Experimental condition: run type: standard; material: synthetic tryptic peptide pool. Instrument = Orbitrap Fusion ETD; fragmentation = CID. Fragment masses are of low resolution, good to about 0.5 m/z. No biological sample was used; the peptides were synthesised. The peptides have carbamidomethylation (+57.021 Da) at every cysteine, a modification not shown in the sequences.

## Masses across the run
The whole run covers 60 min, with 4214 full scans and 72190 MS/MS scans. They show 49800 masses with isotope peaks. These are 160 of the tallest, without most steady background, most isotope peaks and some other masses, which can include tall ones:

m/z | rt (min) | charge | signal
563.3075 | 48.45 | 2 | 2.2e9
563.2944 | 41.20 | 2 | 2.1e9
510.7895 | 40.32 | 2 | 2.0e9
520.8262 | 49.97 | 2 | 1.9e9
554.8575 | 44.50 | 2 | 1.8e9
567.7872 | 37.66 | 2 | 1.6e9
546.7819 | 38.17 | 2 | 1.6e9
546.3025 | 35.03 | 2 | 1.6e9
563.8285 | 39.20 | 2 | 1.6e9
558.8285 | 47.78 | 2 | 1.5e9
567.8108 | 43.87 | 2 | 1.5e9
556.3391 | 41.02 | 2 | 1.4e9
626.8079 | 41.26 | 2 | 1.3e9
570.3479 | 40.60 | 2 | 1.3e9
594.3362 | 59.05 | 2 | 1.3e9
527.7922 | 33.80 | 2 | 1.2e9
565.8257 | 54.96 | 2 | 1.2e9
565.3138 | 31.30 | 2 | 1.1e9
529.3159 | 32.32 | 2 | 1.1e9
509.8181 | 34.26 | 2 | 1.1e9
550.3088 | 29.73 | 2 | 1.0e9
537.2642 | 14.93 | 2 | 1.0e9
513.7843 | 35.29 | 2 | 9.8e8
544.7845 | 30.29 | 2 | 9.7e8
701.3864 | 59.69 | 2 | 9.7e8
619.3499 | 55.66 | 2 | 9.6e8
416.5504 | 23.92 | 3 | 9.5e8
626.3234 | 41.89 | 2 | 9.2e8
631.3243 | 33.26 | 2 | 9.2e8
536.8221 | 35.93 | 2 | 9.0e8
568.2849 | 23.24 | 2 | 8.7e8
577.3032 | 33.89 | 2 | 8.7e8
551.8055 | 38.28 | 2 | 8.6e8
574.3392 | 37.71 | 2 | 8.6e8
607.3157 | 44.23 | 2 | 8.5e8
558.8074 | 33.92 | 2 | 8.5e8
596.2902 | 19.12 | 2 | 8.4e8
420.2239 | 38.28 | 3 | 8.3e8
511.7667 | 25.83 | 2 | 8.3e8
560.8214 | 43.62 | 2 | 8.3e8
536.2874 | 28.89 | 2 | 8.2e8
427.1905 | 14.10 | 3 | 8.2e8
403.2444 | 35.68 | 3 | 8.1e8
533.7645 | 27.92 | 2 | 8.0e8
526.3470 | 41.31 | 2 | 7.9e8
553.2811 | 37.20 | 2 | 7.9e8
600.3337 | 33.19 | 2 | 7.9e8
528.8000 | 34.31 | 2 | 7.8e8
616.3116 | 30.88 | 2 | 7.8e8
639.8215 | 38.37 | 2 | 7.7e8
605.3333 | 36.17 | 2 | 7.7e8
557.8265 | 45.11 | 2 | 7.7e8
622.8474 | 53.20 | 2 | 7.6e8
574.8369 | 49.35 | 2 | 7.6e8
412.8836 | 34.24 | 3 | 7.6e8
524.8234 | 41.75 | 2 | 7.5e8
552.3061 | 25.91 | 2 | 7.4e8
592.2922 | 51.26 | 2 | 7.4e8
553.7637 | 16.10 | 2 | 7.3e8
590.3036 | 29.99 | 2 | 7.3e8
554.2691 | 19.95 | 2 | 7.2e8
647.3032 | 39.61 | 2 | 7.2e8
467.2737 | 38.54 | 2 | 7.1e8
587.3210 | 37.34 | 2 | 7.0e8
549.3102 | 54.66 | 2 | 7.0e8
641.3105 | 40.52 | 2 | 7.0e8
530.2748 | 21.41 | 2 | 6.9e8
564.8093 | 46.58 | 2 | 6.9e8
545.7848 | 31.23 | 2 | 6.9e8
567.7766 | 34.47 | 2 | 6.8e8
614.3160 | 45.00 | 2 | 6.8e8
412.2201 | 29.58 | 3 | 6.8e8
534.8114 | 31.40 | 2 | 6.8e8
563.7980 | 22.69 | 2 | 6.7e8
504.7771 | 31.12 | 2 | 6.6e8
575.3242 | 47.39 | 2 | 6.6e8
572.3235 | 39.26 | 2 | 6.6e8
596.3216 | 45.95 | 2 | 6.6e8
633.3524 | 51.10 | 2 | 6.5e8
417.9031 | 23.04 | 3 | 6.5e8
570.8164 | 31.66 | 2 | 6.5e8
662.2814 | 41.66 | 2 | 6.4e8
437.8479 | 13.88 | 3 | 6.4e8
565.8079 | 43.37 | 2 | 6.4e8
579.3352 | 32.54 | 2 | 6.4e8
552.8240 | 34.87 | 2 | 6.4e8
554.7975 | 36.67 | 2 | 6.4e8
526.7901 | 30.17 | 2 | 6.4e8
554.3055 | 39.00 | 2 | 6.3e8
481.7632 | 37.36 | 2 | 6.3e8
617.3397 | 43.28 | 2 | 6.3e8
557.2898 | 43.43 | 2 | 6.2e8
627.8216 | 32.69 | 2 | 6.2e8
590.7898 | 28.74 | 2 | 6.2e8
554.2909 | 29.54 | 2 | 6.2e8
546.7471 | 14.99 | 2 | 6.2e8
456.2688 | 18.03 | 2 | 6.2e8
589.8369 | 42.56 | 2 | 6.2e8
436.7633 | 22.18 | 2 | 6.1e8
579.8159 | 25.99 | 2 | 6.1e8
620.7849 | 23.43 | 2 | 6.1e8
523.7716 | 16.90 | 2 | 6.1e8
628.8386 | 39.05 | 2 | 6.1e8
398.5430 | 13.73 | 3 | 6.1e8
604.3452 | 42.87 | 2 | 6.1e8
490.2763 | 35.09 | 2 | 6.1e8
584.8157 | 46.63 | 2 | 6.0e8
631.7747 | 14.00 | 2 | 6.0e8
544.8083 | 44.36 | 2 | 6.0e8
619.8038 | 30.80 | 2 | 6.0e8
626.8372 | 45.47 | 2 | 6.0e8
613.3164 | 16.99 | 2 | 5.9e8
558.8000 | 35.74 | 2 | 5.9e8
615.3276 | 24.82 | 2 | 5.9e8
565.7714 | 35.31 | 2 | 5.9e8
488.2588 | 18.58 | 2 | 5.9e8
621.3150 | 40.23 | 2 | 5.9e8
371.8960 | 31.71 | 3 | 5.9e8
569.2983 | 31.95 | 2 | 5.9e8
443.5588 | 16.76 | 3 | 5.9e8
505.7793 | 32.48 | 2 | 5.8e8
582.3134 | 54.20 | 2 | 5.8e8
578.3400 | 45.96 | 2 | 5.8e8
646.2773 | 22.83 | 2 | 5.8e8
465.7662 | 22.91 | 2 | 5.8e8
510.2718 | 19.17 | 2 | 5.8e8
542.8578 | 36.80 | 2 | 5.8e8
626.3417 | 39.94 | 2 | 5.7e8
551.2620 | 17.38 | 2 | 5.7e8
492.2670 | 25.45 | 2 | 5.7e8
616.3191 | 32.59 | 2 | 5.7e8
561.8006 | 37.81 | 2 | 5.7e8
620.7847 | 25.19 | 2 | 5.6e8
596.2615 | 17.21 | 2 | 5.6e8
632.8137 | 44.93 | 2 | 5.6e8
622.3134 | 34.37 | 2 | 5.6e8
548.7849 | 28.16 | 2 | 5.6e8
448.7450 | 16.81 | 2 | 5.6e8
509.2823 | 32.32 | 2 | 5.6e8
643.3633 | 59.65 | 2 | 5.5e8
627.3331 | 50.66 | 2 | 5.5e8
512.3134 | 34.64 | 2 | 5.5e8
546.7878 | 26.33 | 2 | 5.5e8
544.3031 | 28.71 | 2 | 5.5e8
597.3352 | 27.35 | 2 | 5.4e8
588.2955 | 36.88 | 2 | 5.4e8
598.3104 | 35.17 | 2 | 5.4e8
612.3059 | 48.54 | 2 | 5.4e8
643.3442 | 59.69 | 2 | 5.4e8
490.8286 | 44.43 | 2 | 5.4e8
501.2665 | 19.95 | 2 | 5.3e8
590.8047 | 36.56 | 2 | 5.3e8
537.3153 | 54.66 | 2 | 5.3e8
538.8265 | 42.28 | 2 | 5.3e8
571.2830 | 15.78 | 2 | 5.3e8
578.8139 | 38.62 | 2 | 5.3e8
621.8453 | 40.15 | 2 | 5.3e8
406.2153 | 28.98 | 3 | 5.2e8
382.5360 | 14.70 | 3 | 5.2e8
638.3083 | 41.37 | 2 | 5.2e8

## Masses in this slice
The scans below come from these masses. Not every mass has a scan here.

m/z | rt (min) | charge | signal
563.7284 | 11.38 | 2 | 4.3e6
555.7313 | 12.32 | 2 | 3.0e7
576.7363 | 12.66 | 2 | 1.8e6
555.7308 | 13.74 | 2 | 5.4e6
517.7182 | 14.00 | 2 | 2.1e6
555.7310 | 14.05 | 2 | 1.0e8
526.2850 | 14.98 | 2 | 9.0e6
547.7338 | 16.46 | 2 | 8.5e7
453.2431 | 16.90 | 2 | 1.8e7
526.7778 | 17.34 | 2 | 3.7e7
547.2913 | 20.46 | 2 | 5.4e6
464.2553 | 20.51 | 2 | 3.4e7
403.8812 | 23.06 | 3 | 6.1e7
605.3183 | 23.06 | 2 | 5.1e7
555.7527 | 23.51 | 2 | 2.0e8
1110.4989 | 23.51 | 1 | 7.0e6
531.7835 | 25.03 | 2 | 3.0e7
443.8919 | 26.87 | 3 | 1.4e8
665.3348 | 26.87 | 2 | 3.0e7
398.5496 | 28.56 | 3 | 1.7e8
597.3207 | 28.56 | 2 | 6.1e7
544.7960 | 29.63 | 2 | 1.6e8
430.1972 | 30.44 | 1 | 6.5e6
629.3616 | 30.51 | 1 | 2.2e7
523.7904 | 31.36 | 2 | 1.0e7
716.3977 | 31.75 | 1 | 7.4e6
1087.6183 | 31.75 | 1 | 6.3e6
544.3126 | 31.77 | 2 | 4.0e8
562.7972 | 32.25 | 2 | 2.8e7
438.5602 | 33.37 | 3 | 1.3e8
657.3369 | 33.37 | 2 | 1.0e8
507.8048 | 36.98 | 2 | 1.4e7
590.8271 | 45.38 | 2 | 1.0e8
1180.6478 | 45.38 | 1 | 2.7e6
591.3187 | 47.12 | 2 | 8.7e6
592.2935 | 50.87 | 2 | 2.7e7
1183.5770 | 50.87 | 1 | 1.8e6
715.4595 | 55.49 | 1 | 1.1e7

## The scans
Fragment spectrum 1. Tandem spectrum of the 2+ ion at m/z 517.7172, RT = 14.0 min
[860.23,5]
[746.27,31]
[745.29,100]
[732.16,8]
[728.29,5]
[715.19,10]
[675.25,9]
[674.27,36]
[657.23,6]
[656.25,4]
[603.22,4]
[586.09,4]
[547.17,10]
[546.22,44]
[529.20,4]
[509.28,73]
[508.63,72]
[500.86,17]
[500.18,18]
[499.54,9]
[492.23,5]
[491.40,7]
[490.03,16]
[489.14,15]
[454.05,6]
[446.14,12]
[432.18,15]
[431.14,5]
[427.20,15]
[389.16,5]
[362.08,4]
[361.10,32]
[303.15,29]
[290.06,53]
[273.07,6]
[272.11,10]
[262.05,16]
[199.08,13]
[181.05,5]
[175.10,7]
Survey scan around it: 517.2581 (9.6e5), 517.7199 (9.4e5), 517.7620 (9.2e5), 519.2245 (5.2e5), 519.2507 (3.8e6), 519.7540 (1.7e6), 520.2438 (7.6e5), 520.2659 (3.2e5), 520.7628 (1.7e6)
Proposed sequence: CEAQNEQR, probability 99%
Fragment assignments:
175.10 y1
262.05 a2
272.11 b2-H2O
290.06 b2
303.15 y2
361.10 b3
362.08 b3 M+1
432.18 y3
489.14 b4
508.63 precursor-H2O 2+
529.20 y4-NH3
546.22 y4
547.17 y4 M+1
586.09 b5-NH3
603.22 b5
656.25 y5-H2O
657.23 y5-NH3
674.27 y5
675.25 y5 M+1
715.19 b6-NH3
728.29 y6-NH3
732.16 b6
745.29 y6
746.27 y6 M+1
860.23 b7

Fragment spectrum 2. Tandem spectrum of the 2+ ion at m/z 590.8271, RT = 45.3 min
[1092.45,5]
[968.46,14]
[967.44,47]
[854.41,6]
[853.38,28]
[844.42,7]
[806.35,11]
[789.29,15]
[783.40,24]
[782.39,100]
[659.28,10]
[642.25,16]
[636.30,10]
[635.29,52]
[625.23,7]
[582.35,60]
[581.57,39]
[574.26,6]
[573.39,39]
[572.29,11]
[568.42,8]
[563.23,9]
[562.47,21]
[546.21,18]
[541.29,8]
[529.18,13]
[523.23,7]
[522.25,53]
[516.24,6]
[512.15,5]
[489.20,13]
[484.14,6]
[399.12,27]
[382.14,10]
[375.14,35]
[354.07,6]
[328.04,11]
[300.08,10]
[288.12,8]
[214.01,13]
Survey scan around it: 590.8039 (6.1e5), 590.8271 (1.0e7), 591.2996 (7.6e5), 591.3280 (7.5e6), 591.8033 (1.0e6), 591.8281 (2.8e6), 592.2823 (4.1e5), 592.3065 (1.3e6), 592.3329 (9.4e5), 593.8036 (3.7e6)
Proposed sequence: VNNAFLFSIR, probability 99%
Fragment assignments:
214.01 b2
288.12 y2
300.08 a3
328.04 b3
375.14 y3
382.14 b4-NH3
399.12 b4
484.14 y8 2+
522.25 y4
523.23 y4 M+1
529.18 b5-NH3
541.29 y9 2+
546.21 b5
581.57 precursor-H2O 2+
635.29 y5
636.30 y5 M+1
642.25 b6-NH3
659.28 b6
782.39 y6
783.40 y6 M+1
789.29 b7-NH3
806.35 b7
853.38 y7
854.41 y7 M+1
967.44 y8
968.46 y8 M+1

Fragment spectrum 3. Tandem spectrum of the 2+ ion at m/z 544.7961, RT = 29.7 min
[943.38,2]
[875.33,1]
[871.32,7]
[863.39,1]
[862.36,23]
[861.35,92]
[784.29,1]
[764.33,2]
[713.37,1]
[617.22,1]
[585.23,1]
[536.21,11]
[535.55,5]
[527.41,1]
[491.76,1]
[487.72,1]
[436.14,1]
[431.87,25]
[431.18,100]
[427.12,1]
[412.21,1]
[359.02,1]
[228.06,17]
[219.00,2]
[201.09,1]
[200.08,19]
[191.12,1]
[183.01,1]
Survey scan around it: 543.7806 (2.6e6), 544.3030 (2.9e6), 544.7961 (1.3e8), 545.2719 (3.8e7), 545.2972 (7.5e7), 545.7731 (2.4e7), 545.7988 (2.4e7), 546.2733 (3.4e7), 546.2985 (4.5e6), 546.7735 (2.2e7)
Proposed sequence: NIPFGQSAVR, probability 99%
Fragment assignments:
200.08 a2
228.06 b2
431.18 y8 2+
535.55 precursor-H2O 2+
861.35 y8
862.36 y8 M+1

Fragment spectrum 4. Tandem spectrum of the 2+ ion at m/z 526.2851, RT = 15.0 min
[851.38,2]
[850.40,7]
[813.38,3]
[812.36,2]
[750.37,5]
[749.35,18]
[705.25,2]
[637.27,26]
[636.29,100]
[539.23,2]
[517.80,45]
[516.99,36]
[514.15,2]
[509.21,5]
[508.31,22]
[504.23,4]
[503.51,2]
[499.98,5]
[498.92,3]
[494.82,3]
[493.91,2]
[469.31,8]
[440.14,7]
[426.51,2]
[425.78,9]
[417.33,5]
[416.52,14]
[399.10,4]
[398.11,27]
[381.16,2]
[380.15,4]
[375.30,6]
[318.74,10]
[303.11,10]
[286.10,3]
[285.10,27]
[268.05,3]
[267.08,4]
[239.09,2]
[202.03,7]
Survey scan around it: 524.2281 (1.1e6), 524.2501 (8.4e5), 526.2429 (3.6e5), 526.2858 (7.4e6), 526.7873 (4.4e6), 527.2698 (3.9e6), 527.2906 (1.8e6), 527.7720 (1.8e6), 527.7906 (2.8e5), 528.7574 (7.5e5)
Proposed sequence: NSTLPVHQR, probability 99%
Fragment assignments:
202.03 b2
285.10 b3-H2O or y2-H2O
303.11 b3 or y2
318.74 y5 2+
398.11 b4-H2O
425.78 y7 2+
440.14 y3
469.31 y8 2+
516.99 precursor-H2O 2+
539.23 y4
636.29 y5
637.27 y5 M+1
749.35 y6 or b7
850.40 y7
851.38 y7 M+1

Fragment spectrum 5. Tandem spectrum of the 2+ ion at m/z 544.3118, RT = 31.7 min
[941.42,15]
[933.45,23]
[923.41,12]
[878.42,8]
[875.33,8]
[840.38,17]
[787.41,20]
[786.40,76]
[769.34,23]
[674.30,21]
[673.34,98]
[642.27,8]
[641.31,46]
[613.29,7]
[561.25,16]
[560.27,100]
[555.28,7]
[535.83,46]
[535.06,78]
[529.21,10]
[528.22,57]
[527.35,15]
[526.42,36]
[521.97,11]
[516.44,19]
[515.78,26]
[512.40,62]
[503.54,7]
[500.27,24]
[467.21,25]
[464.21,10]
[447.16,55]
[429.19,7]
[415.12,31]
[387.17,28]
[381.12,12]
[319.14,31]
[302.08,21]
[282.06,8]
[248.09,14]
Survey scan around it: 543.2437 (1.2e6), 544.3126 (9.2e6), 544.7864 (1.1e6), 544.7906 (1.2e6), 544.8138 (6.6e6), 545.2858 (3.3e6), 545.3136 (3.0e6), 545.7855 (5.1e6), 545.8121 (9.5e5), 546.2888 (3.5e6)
Proposed sequence: GPM[Oxidation]ILLQATK, probability 99%
Fragment assignments:
248.09 y2
302.08 b3
319.14 y3
387.17 a4
415.12 b4
429.19 y4-H2O
447.16 y4
467.21 y8 2+
515.78 y9 2+
528.22 b5
529.21 b5 M+1
535.06 precursor-H2O 2+
560.27 y5
561.25 y5 M+1
613.29 a6
641.31 b6
642.27 b6 M+1
673.34 y6
674.30 y6 M+1
769.34 b7
786.40 y7
787.41 y7 M+1
840.38 b8
923.41 b9-H2O
933.45 y8
941.42 b9

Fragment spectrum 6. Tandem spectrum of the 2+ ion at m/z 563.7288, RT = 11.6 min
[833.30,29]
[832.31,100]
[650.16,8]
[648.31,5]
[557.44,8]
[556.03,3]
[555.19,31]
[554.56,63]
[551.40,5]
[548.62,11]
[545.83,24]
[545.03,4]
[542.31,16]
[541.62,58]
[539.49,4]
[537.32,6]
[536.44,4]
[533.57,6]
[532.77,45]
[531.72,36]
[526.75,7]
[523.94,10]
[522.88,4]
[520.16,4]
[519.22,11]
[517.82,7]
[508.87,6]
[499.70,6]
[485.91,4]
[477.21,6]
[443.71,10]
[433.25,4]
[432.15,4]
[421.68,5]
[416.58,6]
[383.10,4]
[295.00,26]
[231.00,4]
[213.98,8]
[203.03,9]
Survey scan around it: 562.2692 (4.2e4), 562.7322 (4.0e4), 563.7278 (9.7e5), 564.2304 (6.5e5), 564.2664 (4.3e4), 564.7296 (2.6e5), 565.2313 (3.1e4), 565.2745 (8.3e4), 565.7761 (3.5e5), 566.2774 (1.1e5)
Proposed sequence: M[Oxidation]M[Oxidation]PSESGAER, probability 90%
Fragment assignments:
295.00 b2
432.15 y4
519.22 y5
520.16 y5 M+1
554.56 precursor-H2O 2+
648.31 y6
832.31 y8
833.30 y8 M+1

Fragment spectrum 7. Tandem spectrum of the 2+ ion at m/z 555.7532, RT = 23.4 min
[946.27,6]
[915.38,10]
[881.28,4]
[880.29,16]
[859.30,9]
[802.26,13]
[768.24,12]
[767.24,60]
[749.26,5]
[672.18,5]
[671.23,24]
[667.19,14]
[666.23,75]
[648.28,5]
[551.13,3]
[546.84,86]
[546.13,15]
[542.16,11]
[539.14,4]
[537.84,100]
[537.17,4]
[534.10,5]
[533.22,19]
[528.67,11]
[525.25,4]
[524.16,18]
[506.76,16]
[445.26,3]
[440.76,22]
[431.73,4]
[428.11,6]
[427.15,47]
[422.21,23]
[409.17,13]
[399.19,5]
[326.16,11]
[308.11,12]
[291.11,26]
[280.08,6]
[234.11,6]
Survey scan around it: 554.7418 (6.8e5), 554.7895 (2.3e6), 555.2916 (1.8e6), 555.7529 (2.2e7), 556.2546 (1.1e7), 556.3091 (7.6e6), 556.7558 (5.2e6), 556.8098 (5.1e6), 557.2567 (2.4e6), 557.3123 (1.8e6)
Proposed sequence: ETLTDEMGSK, probability 99%
Fragment assignments:
234.11 y2
291.11 y3
326.16 b3-H2O
422.21 y4
427.15 b4-H2O
431.73 y8-H2O 2+
440.76 y8 2+
445.26 b4
533.22 y5-H2O
542.16 b5-H2O
546.84 precursor-H2O 2+
551.13 y5
648.28 y6-H2O
666.23 y6
667.19 y6 M+1
671.23 b6-H2O
672.18 b6-H2O M+1
749.26 y7-H2O
767.24 y7
768.24 y7 M+1
802.26 b7-H2O
859.30 b8-H2O
880.29 y8
881.28 y8 M+1
946.27 b9-H2O

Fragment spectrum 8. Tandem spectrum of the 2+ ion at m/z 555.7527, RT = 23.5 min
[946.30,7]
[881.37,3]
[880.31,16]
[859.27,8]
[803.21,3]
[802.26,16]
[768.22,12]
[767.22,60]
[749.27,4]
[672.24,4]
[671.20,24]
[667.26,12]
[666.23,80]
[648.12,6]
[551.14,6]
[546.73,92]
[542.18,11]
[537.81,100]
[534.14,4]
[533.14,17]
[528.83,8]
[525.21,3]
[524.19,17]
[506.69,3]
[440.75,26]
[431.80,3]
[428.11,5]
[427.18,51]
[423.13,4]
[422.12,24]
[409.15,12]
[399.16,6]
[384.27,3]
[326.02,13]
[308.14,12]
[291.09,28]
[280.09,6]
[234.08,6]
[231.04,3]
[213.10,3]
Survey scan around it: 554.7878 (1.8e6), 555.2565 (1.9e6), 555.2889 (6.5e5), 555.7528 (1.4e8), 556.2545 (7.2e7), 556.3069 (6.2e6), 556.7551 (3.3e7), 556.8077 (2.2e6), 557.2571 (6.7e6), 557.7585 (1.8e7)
Same precursor as scan 7 and at about the same time. Shared peaks include scan 7's y2, y3, y4, y5, y6, y7, y8 and y8 2+.
Proposed sequence: ETLTDEMGSK, probability 99%
Fragment assignments:
213.10 b2-H2O
231.04 b2
234.08 y2
291.09 y3
326.02 b3-H2O
384.27 y7 2+
422.12 y4
423.13 y4 M+1
427.18 b4-H2O
440.75 y8 2+
533.14 y5-H2O
542.18 b5-H2O
546.73 precursor-H2O 2+
551.14 y5
648.12 y6-H2O
666.23 y6
667.26 y6 M+1
671.20 b6-H2O
749.27 y7-H2O
767.22 y7
768.22 y7 M+1
802.26 b7-H2O
803.21 b7-H2O M+1
859.27 b8-H2O
880.31 y8
881.37 y8 M+1
946.30 b9-H2O

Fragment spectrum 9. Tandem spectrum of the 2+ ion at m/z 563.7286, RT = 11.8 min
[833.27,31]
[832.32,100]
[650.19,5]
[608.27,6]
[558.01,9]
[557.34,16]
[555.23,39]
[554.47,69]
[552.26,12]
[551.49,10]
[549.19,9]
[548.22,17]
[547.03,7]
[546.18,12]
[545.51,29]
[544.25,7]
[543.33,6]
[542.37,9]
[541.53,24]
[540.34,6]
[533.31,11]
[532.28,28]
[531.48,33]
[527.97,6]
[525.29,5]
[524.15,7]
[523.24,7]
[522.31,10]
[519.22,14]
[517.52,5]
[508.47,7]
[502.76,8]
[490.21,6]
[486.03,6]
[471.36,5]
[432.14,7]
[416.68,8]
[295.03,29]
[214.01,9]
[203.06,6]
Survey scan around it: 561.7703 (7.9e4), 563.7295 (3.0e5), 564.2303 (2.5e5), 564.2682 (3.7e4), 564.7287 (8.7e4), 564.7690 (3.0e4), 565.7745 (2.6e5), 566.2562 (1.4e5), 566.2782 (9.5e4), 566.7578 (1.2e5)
Same precursor as scan 6 and at about the same time. The peaks in common include that scan's b2, y4, y5 and y8.
Proposed sequence: M[Oxidation]M[Oxidation]PSESGAER, probability 90%
Fragment assignments:
295.03 b2
416.68 y8 2+
432.14 y4
490.21 y9 2+
519.22 y5
554.47 precursor-H2O 2+
608.27 b5
832.32 y8
833.27 y8 M+1

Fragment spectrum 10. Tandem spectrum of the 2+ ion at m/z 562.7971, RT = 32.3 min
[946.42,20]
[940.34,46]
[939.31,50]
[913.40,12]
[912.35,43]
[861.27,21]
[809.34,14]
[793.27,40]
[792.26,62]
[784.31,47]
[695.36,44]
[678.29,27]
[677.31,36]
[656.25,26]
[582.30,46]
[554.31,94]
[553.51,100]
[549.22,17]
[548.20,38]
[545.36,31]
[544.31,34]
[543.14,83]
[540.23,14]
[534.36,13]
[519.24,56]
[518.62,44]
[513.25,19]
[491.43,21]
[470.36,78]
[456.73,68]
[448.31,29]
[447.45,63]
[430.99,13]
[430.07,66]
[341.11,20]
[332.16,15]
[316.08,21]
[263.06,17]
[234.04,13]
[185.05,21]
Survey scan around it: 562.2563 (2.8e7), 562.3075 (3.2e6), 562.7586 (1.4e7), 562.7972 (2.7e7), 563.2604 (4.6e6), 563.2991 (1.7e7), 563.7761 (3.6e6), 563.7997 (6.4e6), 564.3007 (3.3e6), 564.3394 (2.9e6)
Proposed sequence: VLQQLLNHC, probability 99%
Fragment assignments:
185.05 a2
316.08 y2
341.11 b3
430.07 y3
430.99 y3 M+1
456.73 y7 2+
513.25 y8 2+
543.14 y4
544.31 y4 M+1
553.51 precursor-H2O 2+
582.30 b5
656.25 y5
695.36 b6
784.31 y6
809.34 b7
912.35 y7
913.40 y7 M+1
946.42 b8

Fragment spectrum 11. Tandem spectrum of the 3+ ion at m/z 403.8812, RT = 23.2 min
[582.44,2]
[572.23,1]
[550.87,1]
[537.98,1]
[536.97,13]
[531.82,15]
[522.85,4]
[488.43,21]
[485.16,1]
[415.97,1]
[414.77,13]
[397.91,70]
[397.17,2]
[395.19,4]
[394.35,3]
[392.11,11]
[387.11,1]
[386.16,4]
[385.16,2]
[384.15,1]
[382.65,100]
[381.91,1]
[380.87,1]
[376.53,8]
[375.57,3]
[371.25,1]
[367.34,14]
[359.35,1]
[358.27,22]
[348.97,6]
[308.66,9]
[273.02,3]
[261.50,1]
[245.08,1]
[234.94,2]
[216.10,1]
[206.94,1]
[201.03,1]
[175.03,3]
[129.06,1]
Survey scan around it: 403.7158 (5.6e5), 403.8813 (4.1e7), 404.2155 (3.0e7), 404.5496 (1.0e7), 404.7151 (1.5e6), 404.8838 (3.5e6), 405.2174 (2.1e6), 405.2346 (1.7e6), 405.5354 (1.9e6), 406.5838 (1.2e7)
Proposed sequence: M[Oxidation]SFLVSKPER, probability 99%
Fragment assignments:
175.03 y1
234.94 b2
308.66 y5 2+
358.27 y6 2+
397.91 precursor-H2O 3+
414.77 y7 2+
488.43 y8 2+
522.85 y9-H2O 2+
531.82 y9 2+

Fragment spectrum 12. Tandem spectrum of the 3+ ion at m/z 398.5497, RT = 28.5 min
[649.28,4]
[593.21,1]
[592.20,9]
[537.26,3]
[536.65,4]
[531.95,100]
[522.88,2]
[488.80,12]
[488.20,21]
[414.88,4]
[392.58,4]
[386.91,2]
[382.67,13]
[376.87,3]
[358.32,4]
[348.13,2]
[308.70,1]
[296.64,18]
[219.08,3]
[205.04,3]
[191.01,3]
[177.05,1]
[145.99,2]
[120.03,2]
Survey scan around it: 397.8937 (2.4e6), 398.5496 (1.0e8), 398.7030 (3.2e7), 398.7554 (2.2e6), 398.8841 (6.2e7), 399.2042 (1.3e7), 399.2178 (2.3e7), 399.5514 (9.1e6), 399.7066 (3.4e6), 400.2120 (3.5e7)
Against scan 11, this peptide measures about 15.99 Da lighter. Recurring here: that scan's y6 2+, y7 2+, y8 2+ and y9 2+. Moved by the same mass: scan 11's b2 to 219.08.
Proposed sequence: MSFLVSKPER, probability 99%
Fragment assignments:
120.03 imm F
191.01 a2
219.08 b2
358.32 y6 2+
392.58 precursor-H2O 3+
414.88 y7 2+
488.20 y8 2+
522.88 y9-H2O 2+
531.95 y9 2+

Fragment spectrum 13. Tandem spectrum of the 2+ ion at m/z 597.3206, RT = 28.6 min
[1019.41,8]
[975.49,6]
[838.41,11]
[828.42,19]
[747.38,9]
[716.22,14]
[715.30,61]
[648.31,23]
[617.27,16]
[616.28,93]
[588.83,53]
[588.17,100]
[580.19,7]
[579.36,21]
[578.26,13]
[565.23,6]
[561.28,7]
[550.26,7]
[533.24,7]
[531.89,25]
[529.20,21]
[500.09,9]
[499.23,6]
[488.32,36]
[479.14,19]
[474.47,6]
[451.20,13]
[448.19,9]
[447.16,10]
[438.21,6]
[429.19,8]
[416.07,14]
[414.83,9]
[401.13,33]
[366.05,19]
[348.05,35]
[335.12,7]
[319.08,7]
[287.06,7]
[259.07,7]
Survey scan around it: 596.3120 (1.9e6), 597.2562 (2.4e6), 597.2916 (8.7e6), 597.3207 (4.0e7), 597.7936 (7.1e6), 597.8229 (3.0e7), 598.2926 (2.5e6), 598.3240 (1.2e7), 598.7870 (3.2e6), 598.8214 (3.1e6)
Same neutral mass as scan 12, at another charge and at about the same time. Shared peaks include that scan's y7 2+, y8 2+ and y9 2+.
Proposed sequence: MSFLVSKPER, probability 99%
Fragment assignments:
287.06 y2-NH3
348.05 b3-H2O
366.05 b3
401.13 y3
414.83 y7 2+
451.20 a4
479.14 b4
488.32 y8 2+
529.20 y4
531.89 y9 2+
550.26 a5
561.28 b5-NH3
578.26 b5
588.17 precursor-H2O 2+
616.28 y5
617.27 y5 M+1
715.30 y6
716.22 y6 M+1
828.42 y7
975.49 y8
1019.41 b9

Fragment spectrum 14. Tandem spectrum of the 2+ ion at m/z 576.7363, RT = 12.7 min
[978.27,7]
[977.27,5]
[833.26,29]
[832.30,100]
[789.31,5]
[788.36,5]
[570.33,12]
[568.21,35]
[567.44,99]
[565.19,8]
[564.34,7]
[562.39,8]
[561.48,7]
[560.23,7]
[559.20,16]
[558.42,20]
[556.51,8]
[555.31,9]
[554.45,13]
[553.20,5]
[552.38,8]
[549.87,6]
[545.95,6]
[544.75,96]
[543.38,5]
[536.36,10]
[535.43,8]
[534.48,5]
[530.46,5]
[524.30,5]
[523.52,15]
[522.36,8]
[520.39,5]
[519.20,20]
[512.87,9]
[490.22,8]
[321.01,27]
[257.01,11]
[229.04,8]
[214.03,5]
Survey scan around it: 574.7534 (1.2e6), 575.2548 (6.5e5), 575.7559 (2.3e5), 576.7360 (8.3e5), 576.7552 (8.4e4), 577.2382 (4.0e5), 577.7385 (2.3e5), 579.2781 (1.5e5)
Relative to scan 6, the neutral mass is about 26.02 Da heavier. Recurring here: scan 6's y5 and y8. Shifted by that mass: that scan's b2 to 321.01.
Proposed sequence: [Acetyl]-MM[Oxidation]PSESGAER, probability 70%; [Acetyl]-M[Oxidation]MPSESGAER, probability 20%
Fragment assignments under the best match:
321.01 b2
490.22 y9 2+
519.20 y5
520.39 y5 M+1
567.44 precursor-H2O 2+
832.30 y8
833.26 y8 M+1
978.27 b9

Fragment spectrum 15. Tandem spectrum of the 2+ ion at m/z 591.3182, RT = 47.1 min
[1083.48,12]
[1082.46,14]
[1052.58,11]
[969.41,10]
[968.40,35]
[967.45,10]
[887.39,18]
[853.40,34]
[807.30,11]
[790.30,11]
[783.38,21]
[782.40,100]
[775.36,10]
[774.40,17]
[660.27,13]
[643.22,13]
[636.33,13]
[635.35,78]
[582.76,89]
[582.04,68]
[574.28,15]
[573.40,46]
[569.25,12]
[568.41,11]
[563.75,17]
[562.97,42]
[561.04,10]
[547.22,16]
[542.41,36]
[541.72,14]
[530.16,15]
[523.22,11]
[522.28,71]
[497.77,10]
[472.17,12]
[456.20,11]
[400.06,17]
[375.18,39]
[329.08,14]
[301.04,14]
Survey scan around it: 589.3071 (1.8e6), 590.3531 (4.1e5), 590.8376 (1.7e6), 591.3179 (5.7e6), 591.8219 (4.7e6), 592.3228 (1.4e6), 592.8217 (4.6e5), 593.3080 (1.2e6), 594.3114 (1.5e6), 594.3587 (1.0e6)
Relative to scan 2, this peptide measures about 0.98 Da heavier. Recurring here: scan 2's y3, y4, y5, y6, y7 and y9 2+.
Proposed sequence: VNN[Deamidated]AFLFSIR, probability 65%; VN[Deamidated]NAFLFSIR, probability 30%
Fragment assignments under the best match:
301.04 a3
329.08 b3
375.18 y3
400.06 b4
522.28 y4
523.22 y4 M+1
530.16 b5-NH3
541.72 y9 2+
547.22 b5
582.04 precursor-H2O 2+
635.35 y5
636.33 y5 M+1
643.22 b6-NH3
660.27 b6
782.40 y6
783.38 y6 M+1
790.30 b7-NH3
807.30 b7
853.40 y7
968.40 y8
969.41 y8 M+1
1082.46 y9
1083.48 y9 M+1

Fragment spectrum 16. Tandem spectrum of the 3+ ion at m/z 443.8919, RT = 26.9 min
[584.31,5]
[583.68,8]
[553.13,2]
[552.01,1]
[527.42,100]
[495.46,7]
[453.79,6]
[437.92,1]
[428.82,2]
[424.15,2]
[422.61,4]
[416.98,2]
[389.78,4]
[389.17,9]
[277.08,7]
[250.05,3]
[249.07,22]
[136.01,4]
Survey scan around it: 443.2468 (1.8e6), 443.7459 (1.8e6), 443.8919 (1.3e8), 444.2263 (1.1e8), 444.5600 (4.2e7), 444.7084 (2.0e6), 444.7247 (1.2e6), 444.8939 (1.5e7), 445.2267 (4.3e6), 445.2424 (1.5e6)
Proposed sequence: YIM[Oxidation]EFRVAER, probability 99%
Fragment assignments:
249.07 a2
277.08 b2
389.17 y6 2+
424.15 b3
453.79 y7 2+
527.42 y8 2+
553.13 b4
583.68 y9 2+

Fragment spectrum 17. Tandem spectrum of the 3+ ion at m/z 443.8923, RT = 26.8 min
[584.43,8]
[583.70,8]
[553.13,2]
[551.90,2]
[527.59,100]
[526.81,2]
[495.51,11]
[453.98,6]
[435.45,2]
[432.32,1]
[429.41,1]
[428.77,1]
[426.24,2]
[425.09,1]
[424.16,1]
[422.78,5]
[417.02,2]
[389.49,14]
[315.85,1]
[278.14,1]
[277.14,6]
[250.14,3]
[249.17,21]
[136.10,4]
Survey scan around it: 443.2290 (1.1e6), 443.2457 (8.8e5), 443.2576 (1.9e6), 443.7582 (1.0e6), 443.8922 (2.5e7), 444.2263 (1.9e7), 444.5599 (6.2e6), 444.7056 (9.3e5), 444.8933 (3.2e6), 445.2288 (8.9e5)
The same precursor as scan 16 and at about the same time. Recurring here: that scan's b2, y6 2+, y7 2+, y8 2+ and y9 2+.
Proposed sequence: YIM[Oxidation]EFRVAER, probability 99%
Fragment assignments:
249.17 a2
277.14 b2
389.49 y6 2+
453.98 y7 2+
527.59 y8 2+
583.70 y9 2+

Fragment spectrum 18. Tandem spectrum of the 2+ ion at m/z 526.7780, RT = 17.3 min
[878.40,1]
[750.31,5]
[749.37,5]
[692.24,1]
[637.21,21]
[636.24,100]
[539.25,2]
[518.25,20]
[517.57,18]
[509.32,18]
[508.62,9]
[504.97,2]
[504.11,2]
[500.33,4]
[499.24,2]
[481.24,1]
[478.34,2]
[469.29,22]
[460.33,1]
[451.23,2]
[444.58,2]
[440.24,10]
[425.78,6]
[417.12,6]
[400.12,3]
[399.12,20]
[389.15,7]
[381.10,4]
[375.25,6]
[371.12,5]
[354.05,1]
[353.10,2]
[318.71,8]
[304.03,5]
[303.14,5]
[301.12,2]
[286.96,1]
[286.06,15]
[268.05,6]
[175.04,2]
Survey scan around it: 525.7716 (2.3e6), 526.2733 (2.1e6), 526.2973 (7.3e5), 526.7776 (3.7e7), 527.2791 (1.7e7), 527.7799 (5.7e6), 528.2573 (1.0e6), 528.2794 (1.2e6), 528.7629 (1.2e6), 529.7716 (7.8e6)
Relative to scan 4, the neutral mass is about 0.99 Da heavier. Shared peaks include that scan's y3, y4, y5, y5 2+, y7 2+ and y8 2+.
Proposed sequence: N[Deamidated]STLPVHQR, probability 99%
Fragment assignments:
286.06 b3-H2O or y2-NH3
303.14 y2
304.03 b3
318.71 y5 2+
375.25 y6 2+
389.15 a4
399.12 b4-H2O
417.12 b4
425.78 y7 2+
440.24 y3
469.29 y8 2+
517.57 precursor-H2O 2+
539.25 y4
636.24 y5
637.21 y5 M+1
749.37 y6
750.31 b7
878.40 b8

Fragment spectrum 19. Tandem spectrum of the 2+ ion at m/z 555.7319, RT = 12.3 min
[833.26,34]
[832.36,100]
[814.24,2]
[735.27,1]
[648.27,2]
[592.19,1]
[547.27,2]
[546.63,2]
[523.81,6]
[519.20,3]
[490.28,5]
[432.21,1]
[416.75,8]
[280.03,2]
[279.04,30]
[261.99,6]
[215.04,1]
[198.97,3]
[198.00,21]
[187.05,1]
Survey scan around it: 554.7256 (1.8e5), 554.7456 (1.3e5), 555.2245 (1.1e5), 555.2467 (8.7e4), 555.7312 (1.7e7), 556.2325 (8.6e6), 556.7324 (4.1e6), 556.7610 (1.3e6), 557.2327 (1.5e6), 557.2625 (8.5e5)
Compared with scan 9, the neutral mass is about 15.99 Da lighter. Recurring here: that scan's y4, y5, y8, y8 2+ and y9 2+. Moved by the same mass: that scan's b2 to 279.04, b5 to 592.19.
Proposed sequence: MM[Oxidation]PSESGAER, probability 95%
Fragment assignments:
261.99 b2-NH3
279.04 b2
416.75 y8 2+
432.21 y4
490.28 y9 2+
519.20 y5
546.63 precursor-H2O 2+
592.19 b5
832.36 y8
833.26 y8 M+1

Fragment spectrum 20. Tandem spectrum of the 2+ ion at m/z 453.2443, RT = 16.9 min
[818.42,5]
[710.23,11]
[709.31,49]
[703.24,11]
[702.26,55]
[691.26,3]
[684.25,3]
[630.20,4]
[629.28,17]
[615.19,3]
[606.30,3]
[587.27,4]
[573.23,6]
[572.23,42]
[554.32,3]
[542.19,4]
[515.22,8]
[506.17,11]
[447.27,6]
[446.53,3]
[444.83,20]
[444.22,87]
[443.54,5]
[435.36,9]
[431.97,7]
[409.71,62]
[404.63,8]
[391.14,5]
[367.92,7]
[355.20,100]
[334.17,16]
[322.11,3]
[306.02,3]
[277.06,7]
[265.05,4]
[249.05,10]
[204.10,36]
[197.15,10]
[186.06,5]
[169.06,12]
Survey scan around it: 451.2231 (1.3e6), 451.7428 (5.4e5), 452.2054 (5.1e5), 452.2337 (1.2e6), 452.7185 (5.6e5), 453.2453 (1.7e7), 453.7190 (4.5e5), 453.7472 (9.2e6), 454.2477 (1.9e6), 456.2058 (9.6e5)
Proposed sequence: PVHGPVDGK, probability 99%
Fragment assignments:
169.06 a2
186.06 y2-H2O
197.15 b2
204.10 y2
249.05 y5-H2O 2+
334.17 b3
355.20 y7 2+
391.14 b4
404.63 y8 2+
444.22 precursor-H2O 2+
515.22 y5
554.32 y6-H2O
572.23 y6
573.23 y6 M+1
587.27 b6
684.25 b7-H2O
691.26 y7-H2O
702.26 b7
703.24 b7 M+1
709.31 y7
710.23 y7 M+1

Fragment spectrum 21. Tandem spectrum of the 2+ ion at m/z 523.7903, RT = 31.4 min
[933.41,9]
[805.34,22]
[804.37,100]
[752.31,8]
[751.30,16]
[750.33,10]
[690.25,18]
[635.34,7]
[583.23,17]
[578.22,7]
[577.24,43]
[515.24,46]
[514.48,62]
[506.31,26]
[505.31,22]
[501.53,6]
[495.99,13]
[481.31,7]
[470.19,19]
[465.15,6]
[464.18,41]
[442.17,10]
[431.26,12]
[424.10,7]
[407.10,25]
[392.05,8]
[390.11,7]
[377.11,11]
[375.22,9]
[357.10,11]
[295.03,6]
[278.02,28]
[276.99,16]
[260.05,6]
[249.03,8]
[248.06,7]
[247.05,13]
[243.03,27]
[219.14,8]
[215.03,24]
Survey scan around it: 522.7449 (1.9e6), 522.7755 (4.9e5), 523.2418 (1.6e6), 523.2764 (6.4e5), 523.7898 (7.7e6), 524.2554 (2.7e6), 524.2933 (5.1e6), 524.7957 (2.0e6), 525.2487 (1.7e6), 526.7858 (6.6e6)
Proposed sequence: LENLLSETK, probability 99%
Fragment assignments:
215.03 a2
243.03 b2
248.06 y2
357.10 b3
377.11 y3
442.17 a4
464.18 y4
465.15 y4 M+1
470.19 b4
514.48 precursor-H2O 2+
577.24 y5
578.22 y5 M+1
583.23 b5
690.25 y6
804.37 y7
805.34 y7 M+1
933.41 y8

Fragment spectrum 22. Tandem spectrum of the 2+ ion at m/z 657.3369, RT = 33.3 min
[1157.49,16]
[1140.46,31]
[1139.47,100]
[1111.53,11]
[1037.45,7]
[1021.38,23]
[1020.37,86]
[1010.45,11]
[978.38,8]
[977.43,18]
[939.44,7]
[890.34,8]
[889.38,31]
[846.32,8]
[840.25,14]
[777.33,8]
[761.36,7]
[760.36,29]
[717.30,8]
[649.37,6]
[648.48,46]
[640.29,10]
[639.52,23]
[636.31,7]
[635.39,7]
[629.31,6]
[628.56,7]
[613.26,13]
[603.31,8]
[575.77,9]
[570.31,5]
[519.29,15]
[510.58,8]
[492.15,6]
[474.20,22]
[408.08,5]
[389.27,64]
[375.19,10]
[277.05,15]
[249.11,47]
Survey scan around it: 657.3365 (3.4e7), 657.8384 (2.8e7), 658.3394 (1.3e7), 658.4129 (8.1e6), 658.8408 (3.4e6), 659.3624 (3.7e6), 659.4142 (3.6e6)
Compared with scan 16, the neutral mass is about 15.99 Da lighter. Shared peaks include that scan's b2 and y6 2+. Moved by the same mass, divided by the ion's charge: scan 16's b3 to 408.08, y9 2+ to 575.77.
Proposed sequence: YIMEFRVAER, probability 99%
Fragment assignments:
249.11 a2
277.05 b2
375.19 y3
389.27 y6 2+
408.08 b3
474.20 y4
519.29 y8 2+ or b4-H2O
570.31 b9 2+
575.77 y9 2+
613.26 y5-NH3
648.48 precursor-H2O 2+
760.36 y6-NH3
761.36 y6-NH3 M+1
777.33 y6
840.25 b6
889.38 y7-NH3
890.34 y7-NH3 M+1
939.44 b7
1010.45 b8
1020.37 y8-NH3
1021.38 y8-NH3 M+1
1037.45 y8
1111.53 a9
1139.47 b9
1140.46 b9 M+1

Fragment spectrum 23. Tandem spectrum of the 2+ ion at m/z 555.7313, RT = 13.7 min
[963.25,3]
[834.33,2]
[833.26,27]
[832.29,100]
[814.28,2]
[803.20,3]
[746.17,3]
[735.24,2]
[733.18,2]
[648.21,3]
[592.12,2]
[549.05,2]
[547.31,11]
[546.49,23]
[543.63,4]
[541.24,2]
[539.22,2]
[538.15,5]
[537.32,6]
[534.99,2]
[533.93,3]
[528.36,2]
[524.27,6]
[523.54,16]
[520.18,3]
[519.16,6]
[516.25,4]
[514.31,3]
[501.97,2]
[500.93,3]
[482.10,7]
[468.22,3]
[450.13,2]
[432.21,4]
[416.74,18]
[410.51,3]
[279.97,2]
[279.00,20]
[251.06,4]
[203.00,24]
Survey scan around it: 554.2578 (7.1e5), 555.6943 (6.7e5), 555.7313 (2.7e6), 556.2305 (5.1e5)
The same precursor as scan 19. A modification may sit on another residue here, which would move the fragments between the two sites. Shared peaks include that scan's b2, b5, y4, y5, y8 and y8 2+.
Proposed sequence: M[Oxidation]MPSESGAER, probability 95%
Fragment assignments:
251.06 a2
279.00 b2
416.74 y8 2+
432.21 y4
482.10 y9 2+
519.16 y5
520.18 y5 M+1
546.49 precursor-H2O 2+
592.12 b5
648.21 y6
735.24 y7
814.28 y8-H2O
832.29 y8
833.26 y8 M+1
963.25 y9

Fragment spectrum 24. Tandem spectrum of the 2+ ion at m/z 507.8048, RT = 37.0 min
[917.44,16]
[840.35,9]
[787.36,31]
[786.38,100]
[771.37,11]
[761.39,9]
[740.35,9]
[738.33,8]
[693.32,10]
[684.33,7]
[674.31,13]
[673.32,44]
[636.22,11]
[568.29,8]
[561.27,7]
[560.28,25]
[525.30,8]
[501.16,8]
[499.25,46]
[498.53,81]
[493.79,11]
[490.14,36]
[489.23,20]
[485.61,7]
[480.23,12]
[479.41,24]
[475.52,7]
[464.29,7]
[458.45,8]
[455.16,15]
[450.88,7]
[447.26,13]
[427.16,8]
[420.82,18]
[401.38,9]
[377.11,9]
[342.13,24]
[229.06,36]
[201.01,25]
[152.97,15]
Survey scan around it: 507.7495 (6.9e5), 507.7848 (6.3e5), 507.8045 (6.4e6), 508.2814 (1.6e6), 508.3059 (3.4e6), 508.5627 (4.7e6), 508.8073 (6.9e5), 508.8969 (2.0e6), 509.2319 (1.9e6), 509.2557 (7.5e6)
Against scan 5, this peptide measures about 73.01 Da lighter. Shared peaks include scan 5's y4, y5, y6 and y7. Moved by the same mass: that scan's b3 to 229.06 (b2 here), b4 to 342.13 (b3 here), b5 to 455.16 (b4 here), b6 to 568.29 (b5 here).
Proposed sequence: PMILLQATK, probability 99%
Fragment assignments:
201.01 a2
229.06 b2
342.13 b3
427.16 a4
447.26 y4
455.16 b4
498.53 precursor-H2O 2+
560.28 y5
561.27 y5 M+1
568.29 b5
673.32 y6
674.31 y6 M+1
786.38 y7
787.36 y7 M+1
917.44 y8

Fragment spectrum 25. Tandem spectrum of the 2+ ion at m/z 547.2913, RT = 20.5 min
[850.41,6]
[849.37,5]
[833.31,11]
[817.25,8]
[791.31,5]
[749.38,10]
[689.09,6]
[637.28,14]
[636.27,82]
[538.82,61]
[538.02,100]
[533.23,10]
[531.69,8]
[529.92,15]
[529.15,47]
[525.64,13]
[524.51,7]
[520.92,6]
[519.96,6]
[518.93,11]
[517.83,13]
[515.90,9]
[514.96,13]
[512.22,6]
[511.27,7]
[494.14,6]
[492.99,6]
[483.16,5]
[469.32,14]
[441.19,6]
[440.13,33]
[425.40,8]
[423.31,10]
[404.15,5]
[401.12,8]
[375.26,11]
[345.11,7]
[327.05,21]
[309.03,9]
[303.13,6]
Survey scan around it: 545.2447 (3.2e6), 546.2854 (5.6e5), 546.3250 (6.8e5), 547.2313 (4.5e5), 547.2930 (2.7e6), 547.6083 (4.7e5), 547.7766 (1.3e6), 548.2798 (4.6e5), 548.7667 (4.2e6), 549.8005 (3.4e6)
Relative to scan 4, this peptide measures about 42.01 Da heavier. The peaks in common include that scan's y3, y5, y7 and y8 2+.
Proposed sequence: [Acetyl]-NSTLPVHQR, probability 85%
Fragment assignments:
303.13 y2
327.05 b3-H2O
345.11 b3
375.26 y6 2+
440.13 y3
469.32 y8 2+
538.02 precursor-H2O 2+
636.27 y5
749.38 y6
791.31 b7
850.41 y7

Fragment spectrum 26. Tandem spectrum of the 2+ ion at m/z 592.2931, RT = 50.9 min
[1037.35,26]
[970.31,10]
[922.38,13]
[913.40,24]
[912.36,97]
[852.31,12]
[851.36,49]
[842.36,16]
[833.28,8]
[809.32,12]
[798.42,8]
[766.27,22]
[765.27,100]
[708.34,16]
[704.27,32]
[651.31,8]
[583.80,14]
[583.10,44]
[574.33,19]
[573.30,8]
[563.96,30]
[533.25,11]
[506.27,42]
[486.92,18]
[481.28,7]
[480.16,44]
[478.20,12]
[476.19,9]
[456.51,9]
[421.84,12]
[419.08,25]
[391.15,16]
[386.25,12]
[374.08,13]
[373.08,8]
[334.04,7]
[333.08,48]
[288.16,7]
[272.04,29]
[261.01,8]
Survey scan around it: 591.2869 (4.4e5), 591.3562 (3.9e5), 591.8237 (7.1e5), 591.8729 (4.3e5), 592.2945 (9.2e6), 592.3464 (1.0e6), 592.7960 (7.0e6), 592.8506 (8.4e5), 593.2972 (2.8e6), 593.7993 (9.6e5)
Proposed sequence: GDVFGDIFWK, probability 99%
Fragment assignments:
272.04 b3
333.08 y2
374.08 y6-H2O 2+
391.15 a4
419.08 b4
476.19 b5
480.16 y3
481.28 y3 M+1
506.27 y8 2+
563.96 y9 2+
573.30 b6-H2O
583.10 precursor-H2O 2+
704.27 b7
708.34 y5
765.27 y6
766.27 y6 M+1
833.28 b8-H2O
851.36 b8
852.31 b8 M+1
912.36 y7
913.40 y7 M+1
1037.35 b9

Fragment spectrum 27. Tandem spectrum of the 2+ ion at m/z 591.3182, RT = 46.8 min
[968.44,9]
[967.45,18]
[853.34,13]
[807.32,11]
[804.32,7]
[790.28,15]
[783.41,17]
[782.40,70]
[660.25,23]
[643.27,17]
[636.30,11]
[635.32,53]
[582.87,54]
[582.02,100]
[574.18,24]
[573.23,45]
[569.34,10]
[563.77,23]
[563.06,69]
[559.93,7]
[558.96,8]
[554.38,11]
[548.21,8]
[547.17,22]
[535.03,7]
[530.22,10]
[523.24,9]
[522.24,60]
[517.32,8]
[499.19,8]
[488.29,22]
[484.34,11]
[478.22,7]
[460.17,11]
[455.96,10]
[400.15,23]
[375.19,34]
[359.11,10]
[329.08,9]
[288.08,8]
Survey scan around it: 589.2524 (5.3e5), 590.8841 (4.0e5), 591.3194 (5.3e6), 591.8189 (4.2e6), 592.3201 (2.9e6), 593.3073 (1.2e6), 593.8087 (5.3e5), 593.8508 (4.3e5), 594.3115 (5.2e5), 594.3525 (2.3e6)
Compared with scan 2, this peptide measures about 0.98 Da heavier. The peaks in common include that scan's y2, y3, y4, y5, y6, y7, y8 and y8 2+.
Proposed sequence: VN[Deamidated]NAFLFSIR, probability 90%; VNN[Deamidated]AFLFSIR, probability 5%
Fragment assignments under the best match:
288.08 y2
329.08 b3
375.19 y3
400.15 b4
484.34 y8 2+
522.24 y4
523.24 y4 M+1
530.22 b5-NH3
547.17 b5
548.21 b5 M+1
582.02 precursor-H2O 2+
635.32 y5
636.30 y5 M+1
643.27 b6-NH3
660.25 b6
782.40 y6
783.41 y6 M+1
790.28 b7-NH3
807.32 b7
853.34 y7
967.45 y8
968.44 y8 M+1

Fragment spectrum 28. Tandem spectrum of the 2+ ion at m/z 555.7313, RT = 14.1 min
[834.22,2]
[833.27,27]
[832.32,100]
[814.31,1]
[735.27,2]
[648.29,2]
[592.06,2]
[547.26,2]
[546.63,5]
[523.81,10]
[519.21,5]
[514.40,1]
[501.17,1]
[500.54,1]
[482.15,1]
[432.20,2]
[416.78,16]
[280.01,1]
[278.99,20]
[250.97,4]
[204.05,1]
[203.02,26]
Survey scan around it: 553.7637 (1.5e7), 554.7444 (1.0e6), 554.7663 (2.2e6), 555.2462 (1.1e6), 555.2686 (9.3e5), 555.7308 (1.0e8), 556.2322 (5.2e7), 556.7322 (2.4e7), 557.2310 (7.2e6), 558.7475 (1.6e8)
Same precursor as scan 23 and at about the same time. Shared peaks include scan 23's b2, y4, y5, y7, y8 and y8 2+.
Proposed sequence: M[Oxidation]MPSESGAER, probability 85%; MM[Oxidation]PSESGAER, probability 15%
Fragment assignments under the best match:
250.97 a2
278.99 b2
416.78 y8 2+
432.20 y4
501.17 y5-H2O
519.21 y5
546.63 precursor-H2O 2+
735.27 y7
814.31 y8-H2O
832.32 y8
833.27 y8 M+1

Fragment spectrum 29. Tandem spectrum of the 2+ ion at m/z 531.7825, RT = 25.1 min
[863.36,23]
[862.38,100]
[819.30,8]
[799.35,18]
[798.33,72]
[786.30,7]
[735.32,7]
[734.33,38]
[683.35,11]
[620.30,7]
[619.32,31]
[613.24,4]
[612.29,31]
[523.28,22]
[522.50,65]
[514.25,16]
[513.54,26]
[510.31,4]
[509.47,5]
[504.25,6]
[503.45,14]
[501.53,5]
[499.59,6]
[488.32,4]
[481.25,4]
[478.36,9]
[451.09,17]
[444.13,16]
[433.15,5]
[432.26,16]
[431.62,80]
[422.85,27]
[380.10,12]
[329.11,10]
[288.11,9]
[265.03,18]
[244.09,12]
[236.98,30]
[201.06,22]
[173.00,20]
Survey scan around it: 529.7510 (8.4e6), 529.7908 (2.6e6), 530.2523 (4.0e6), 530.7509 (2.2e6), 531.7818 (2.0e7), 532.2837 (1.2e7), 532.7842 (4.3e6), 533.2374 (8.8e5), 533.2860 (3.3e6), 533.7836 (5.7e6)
Proposed sequence: TVQDPAYLR, probability 99%
Fragment assignments:
173.00 a2
201.06 b2
288.11 y2
329.11 b3
422.85 y7-H2O 2+
431.62 y7 2+
444.13 b4
451.09 y3
481.25 y8 2+
522.50 precursor-H2O 2+
612.29 b6
613.24 b6 M+1
619.32 y5
620.30 y5 M+1
734.33 y6
735.32 y6 M+1
862.38 y7
863.36 y7 M+1

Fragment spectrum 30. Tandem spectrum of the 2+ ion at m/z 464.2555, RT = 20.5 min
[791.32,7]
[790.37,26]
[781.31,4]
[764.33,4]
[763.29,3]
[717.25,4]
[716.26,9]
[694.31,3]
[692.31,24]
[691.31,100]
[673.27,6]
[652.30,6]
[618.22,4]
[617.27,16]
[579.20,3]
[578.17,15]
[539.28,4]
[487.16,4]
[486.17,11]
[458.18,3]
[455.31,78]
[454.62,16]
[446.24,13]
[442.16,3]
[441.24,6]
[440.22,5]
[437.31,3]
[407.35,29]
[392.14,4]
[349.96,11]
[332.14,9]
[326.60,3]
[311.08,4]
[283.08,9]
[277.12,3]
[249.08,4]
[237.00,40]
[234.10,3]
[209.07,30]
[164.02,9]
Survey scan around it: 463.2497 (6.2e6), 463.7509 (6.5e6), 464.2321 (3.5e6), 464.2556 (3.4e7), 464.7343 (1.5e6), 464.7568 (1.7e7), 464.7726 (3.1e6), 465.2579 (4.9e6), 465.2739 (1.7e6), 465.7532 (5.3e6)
Proposed sequence: HVIWGTSK, probability 99%
Fragment assignments:
209.07 a2
234.10 y2
237.00 b2
332.14 b3-H2O
392.14 y4
455.31 precursor-H2O 2+
578.17 y5
579.20 y5 M+1
673.27 y6-H2O
691.31 y6
692.31 y6 M+1
694.31 b6
763.29 b7-H2O
764.33 b7-NH3
781.31 b7
790.37 y7
791.32 y7 M+1

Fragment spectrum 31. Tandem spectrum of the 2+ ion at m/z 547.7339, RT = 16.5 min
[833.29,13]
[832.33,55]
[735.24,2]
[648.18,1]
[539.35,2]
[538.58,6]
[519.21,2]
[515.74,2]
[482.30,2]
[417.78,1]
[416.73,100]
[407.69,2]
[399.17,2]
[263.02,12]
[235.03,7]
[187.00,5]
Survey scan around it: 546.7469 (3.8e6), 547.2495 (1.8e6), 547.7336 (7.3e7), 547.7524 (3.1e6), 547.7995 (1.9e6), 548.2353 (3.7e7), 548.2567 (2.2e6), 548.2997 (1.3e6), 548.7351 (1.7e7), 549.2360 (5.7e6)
Relative to scan 23, the neutral mass is about 15.99 Da lighter. The peaks in common include that scan's y5, y8 and y8 2+. Moved by the same mass: scan 23's b2 to 263.02.
Proposed sequence: MMPSESGAER, probability 70%; MMPSPSDSSR, probability 25%
Fragment assignments under the best match:
235.03 a2
263.02 b2
416.73 y8 2+
519.21 y5
538.58 precursor-H2O 2+
832.33 y8
833.29 y8 M+1

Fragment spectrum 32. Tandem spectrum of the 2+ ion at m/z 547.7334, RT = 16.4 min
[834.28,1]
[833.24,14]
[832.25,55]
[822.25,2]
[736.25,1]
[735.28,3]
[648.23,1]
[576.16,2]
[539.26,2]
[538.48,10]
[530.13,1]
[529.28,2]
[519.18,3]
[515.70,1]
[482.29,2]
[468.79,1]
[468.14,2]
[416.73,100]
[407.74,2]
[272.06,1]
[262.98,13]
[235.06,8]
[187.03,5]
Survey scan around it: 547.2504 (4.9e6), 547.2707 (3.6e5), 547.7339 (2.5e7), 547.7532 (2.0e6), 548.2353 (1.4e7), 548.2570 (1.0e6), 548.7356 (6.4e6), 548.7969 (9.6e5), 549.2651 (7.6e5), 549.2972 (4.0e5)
Against scan 23, this peptide measures about 16.00 Da lighter. The peaks in common include that scan's y5, y7, y8, y8 2+ and y9 2+. Moved by the same mass: scan 23's b2 to 262.98, b5 to 576.16.
Proposed sequence: MMPSESGAER, probability 95%
Fragment assignments:
235.06 a2
262.98 b2
416.73 y8 2+
482.29 y9 2+
519.18 y5
538.48 precursor-H2O 2+
576.16 b5
735.28 y7
736.25 y7 M+1
832.25 y8
833.24 y8 M+1

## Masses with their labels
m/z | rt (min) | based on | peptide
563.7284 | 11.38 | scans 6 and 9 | M[Oxidation]M[Oxidation]PSESGAER
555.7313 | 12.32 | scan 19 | MM[Oxidation]PSESGAER
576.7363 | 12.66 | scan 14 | [Acetyl]-MM[Oxidation]PSESGAER (site uncertain)
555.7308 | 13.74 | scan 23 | M[Oxidation]MPSESGAER
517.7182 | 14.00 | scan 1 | CEAQNEQR
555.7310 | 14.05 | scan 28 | M[Oxidation]MPSESGAER (site uncertain)
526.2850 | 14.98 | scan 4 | NSTLPVHQR
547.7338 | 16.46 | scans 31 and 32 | MMPSESGAER
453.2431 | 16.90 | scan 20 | PVHGPVDGK
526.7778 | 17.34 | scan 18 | N[Deamidated]STLPVHQR
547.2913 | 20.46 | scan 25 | [Acetyl]-NSTLPVHQR
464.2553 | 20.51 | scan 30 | HVIWGTSK
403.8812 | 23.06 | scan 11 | M[Oxidation]SFLVSKPER
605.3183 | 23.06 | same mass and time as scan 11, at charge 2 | M[Oxidation]SFLVSKPER
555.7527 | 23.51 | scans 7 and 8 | ETLTDEMGSK
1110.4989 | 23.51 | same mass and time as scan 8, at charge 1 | ETLTDEMGSK
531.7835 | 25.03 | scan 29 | TVQDPAYLR
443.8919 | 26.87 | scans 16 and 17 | YIM[Oxidation]EFRVAER
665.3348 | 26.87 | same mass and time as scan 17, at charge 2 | YIM[Oxidation]EFRVAER
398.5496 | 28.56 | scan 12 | MSFLVSKPER
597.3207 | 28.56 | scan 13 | MSFLVSKPER
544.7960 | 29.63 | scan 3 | NIPFGQSAVR
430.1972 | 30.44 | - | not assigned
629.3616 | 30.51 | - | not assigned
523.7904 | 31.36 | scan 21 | LENLLSETK
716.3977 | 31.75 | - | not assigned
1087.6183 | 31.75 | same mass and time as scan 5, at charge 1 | GPM[Oxidation]ILLQATK
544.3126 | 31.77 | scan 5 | GPM[Oxidation]ILLQATK
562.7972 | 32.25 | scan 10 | VLQQLLNHC
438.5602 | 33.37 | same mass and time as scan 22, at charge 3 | YIMEFRVAER
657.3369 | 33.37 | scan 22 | YIMEFRVAER
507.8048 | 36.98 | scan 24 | PMILLQATK
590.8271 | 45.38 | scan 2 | VNNAFLFSIR
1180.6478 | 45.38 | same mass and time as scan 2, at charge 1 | VNNAFLFSIR
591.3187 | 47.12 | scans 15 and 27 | VN[Deamidated]NAFLFSIR (site uncertain)
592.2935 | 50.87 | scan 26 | GDVFGDIFWK
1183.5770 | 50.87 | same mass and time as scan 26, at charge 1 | GDVFGDIFWK
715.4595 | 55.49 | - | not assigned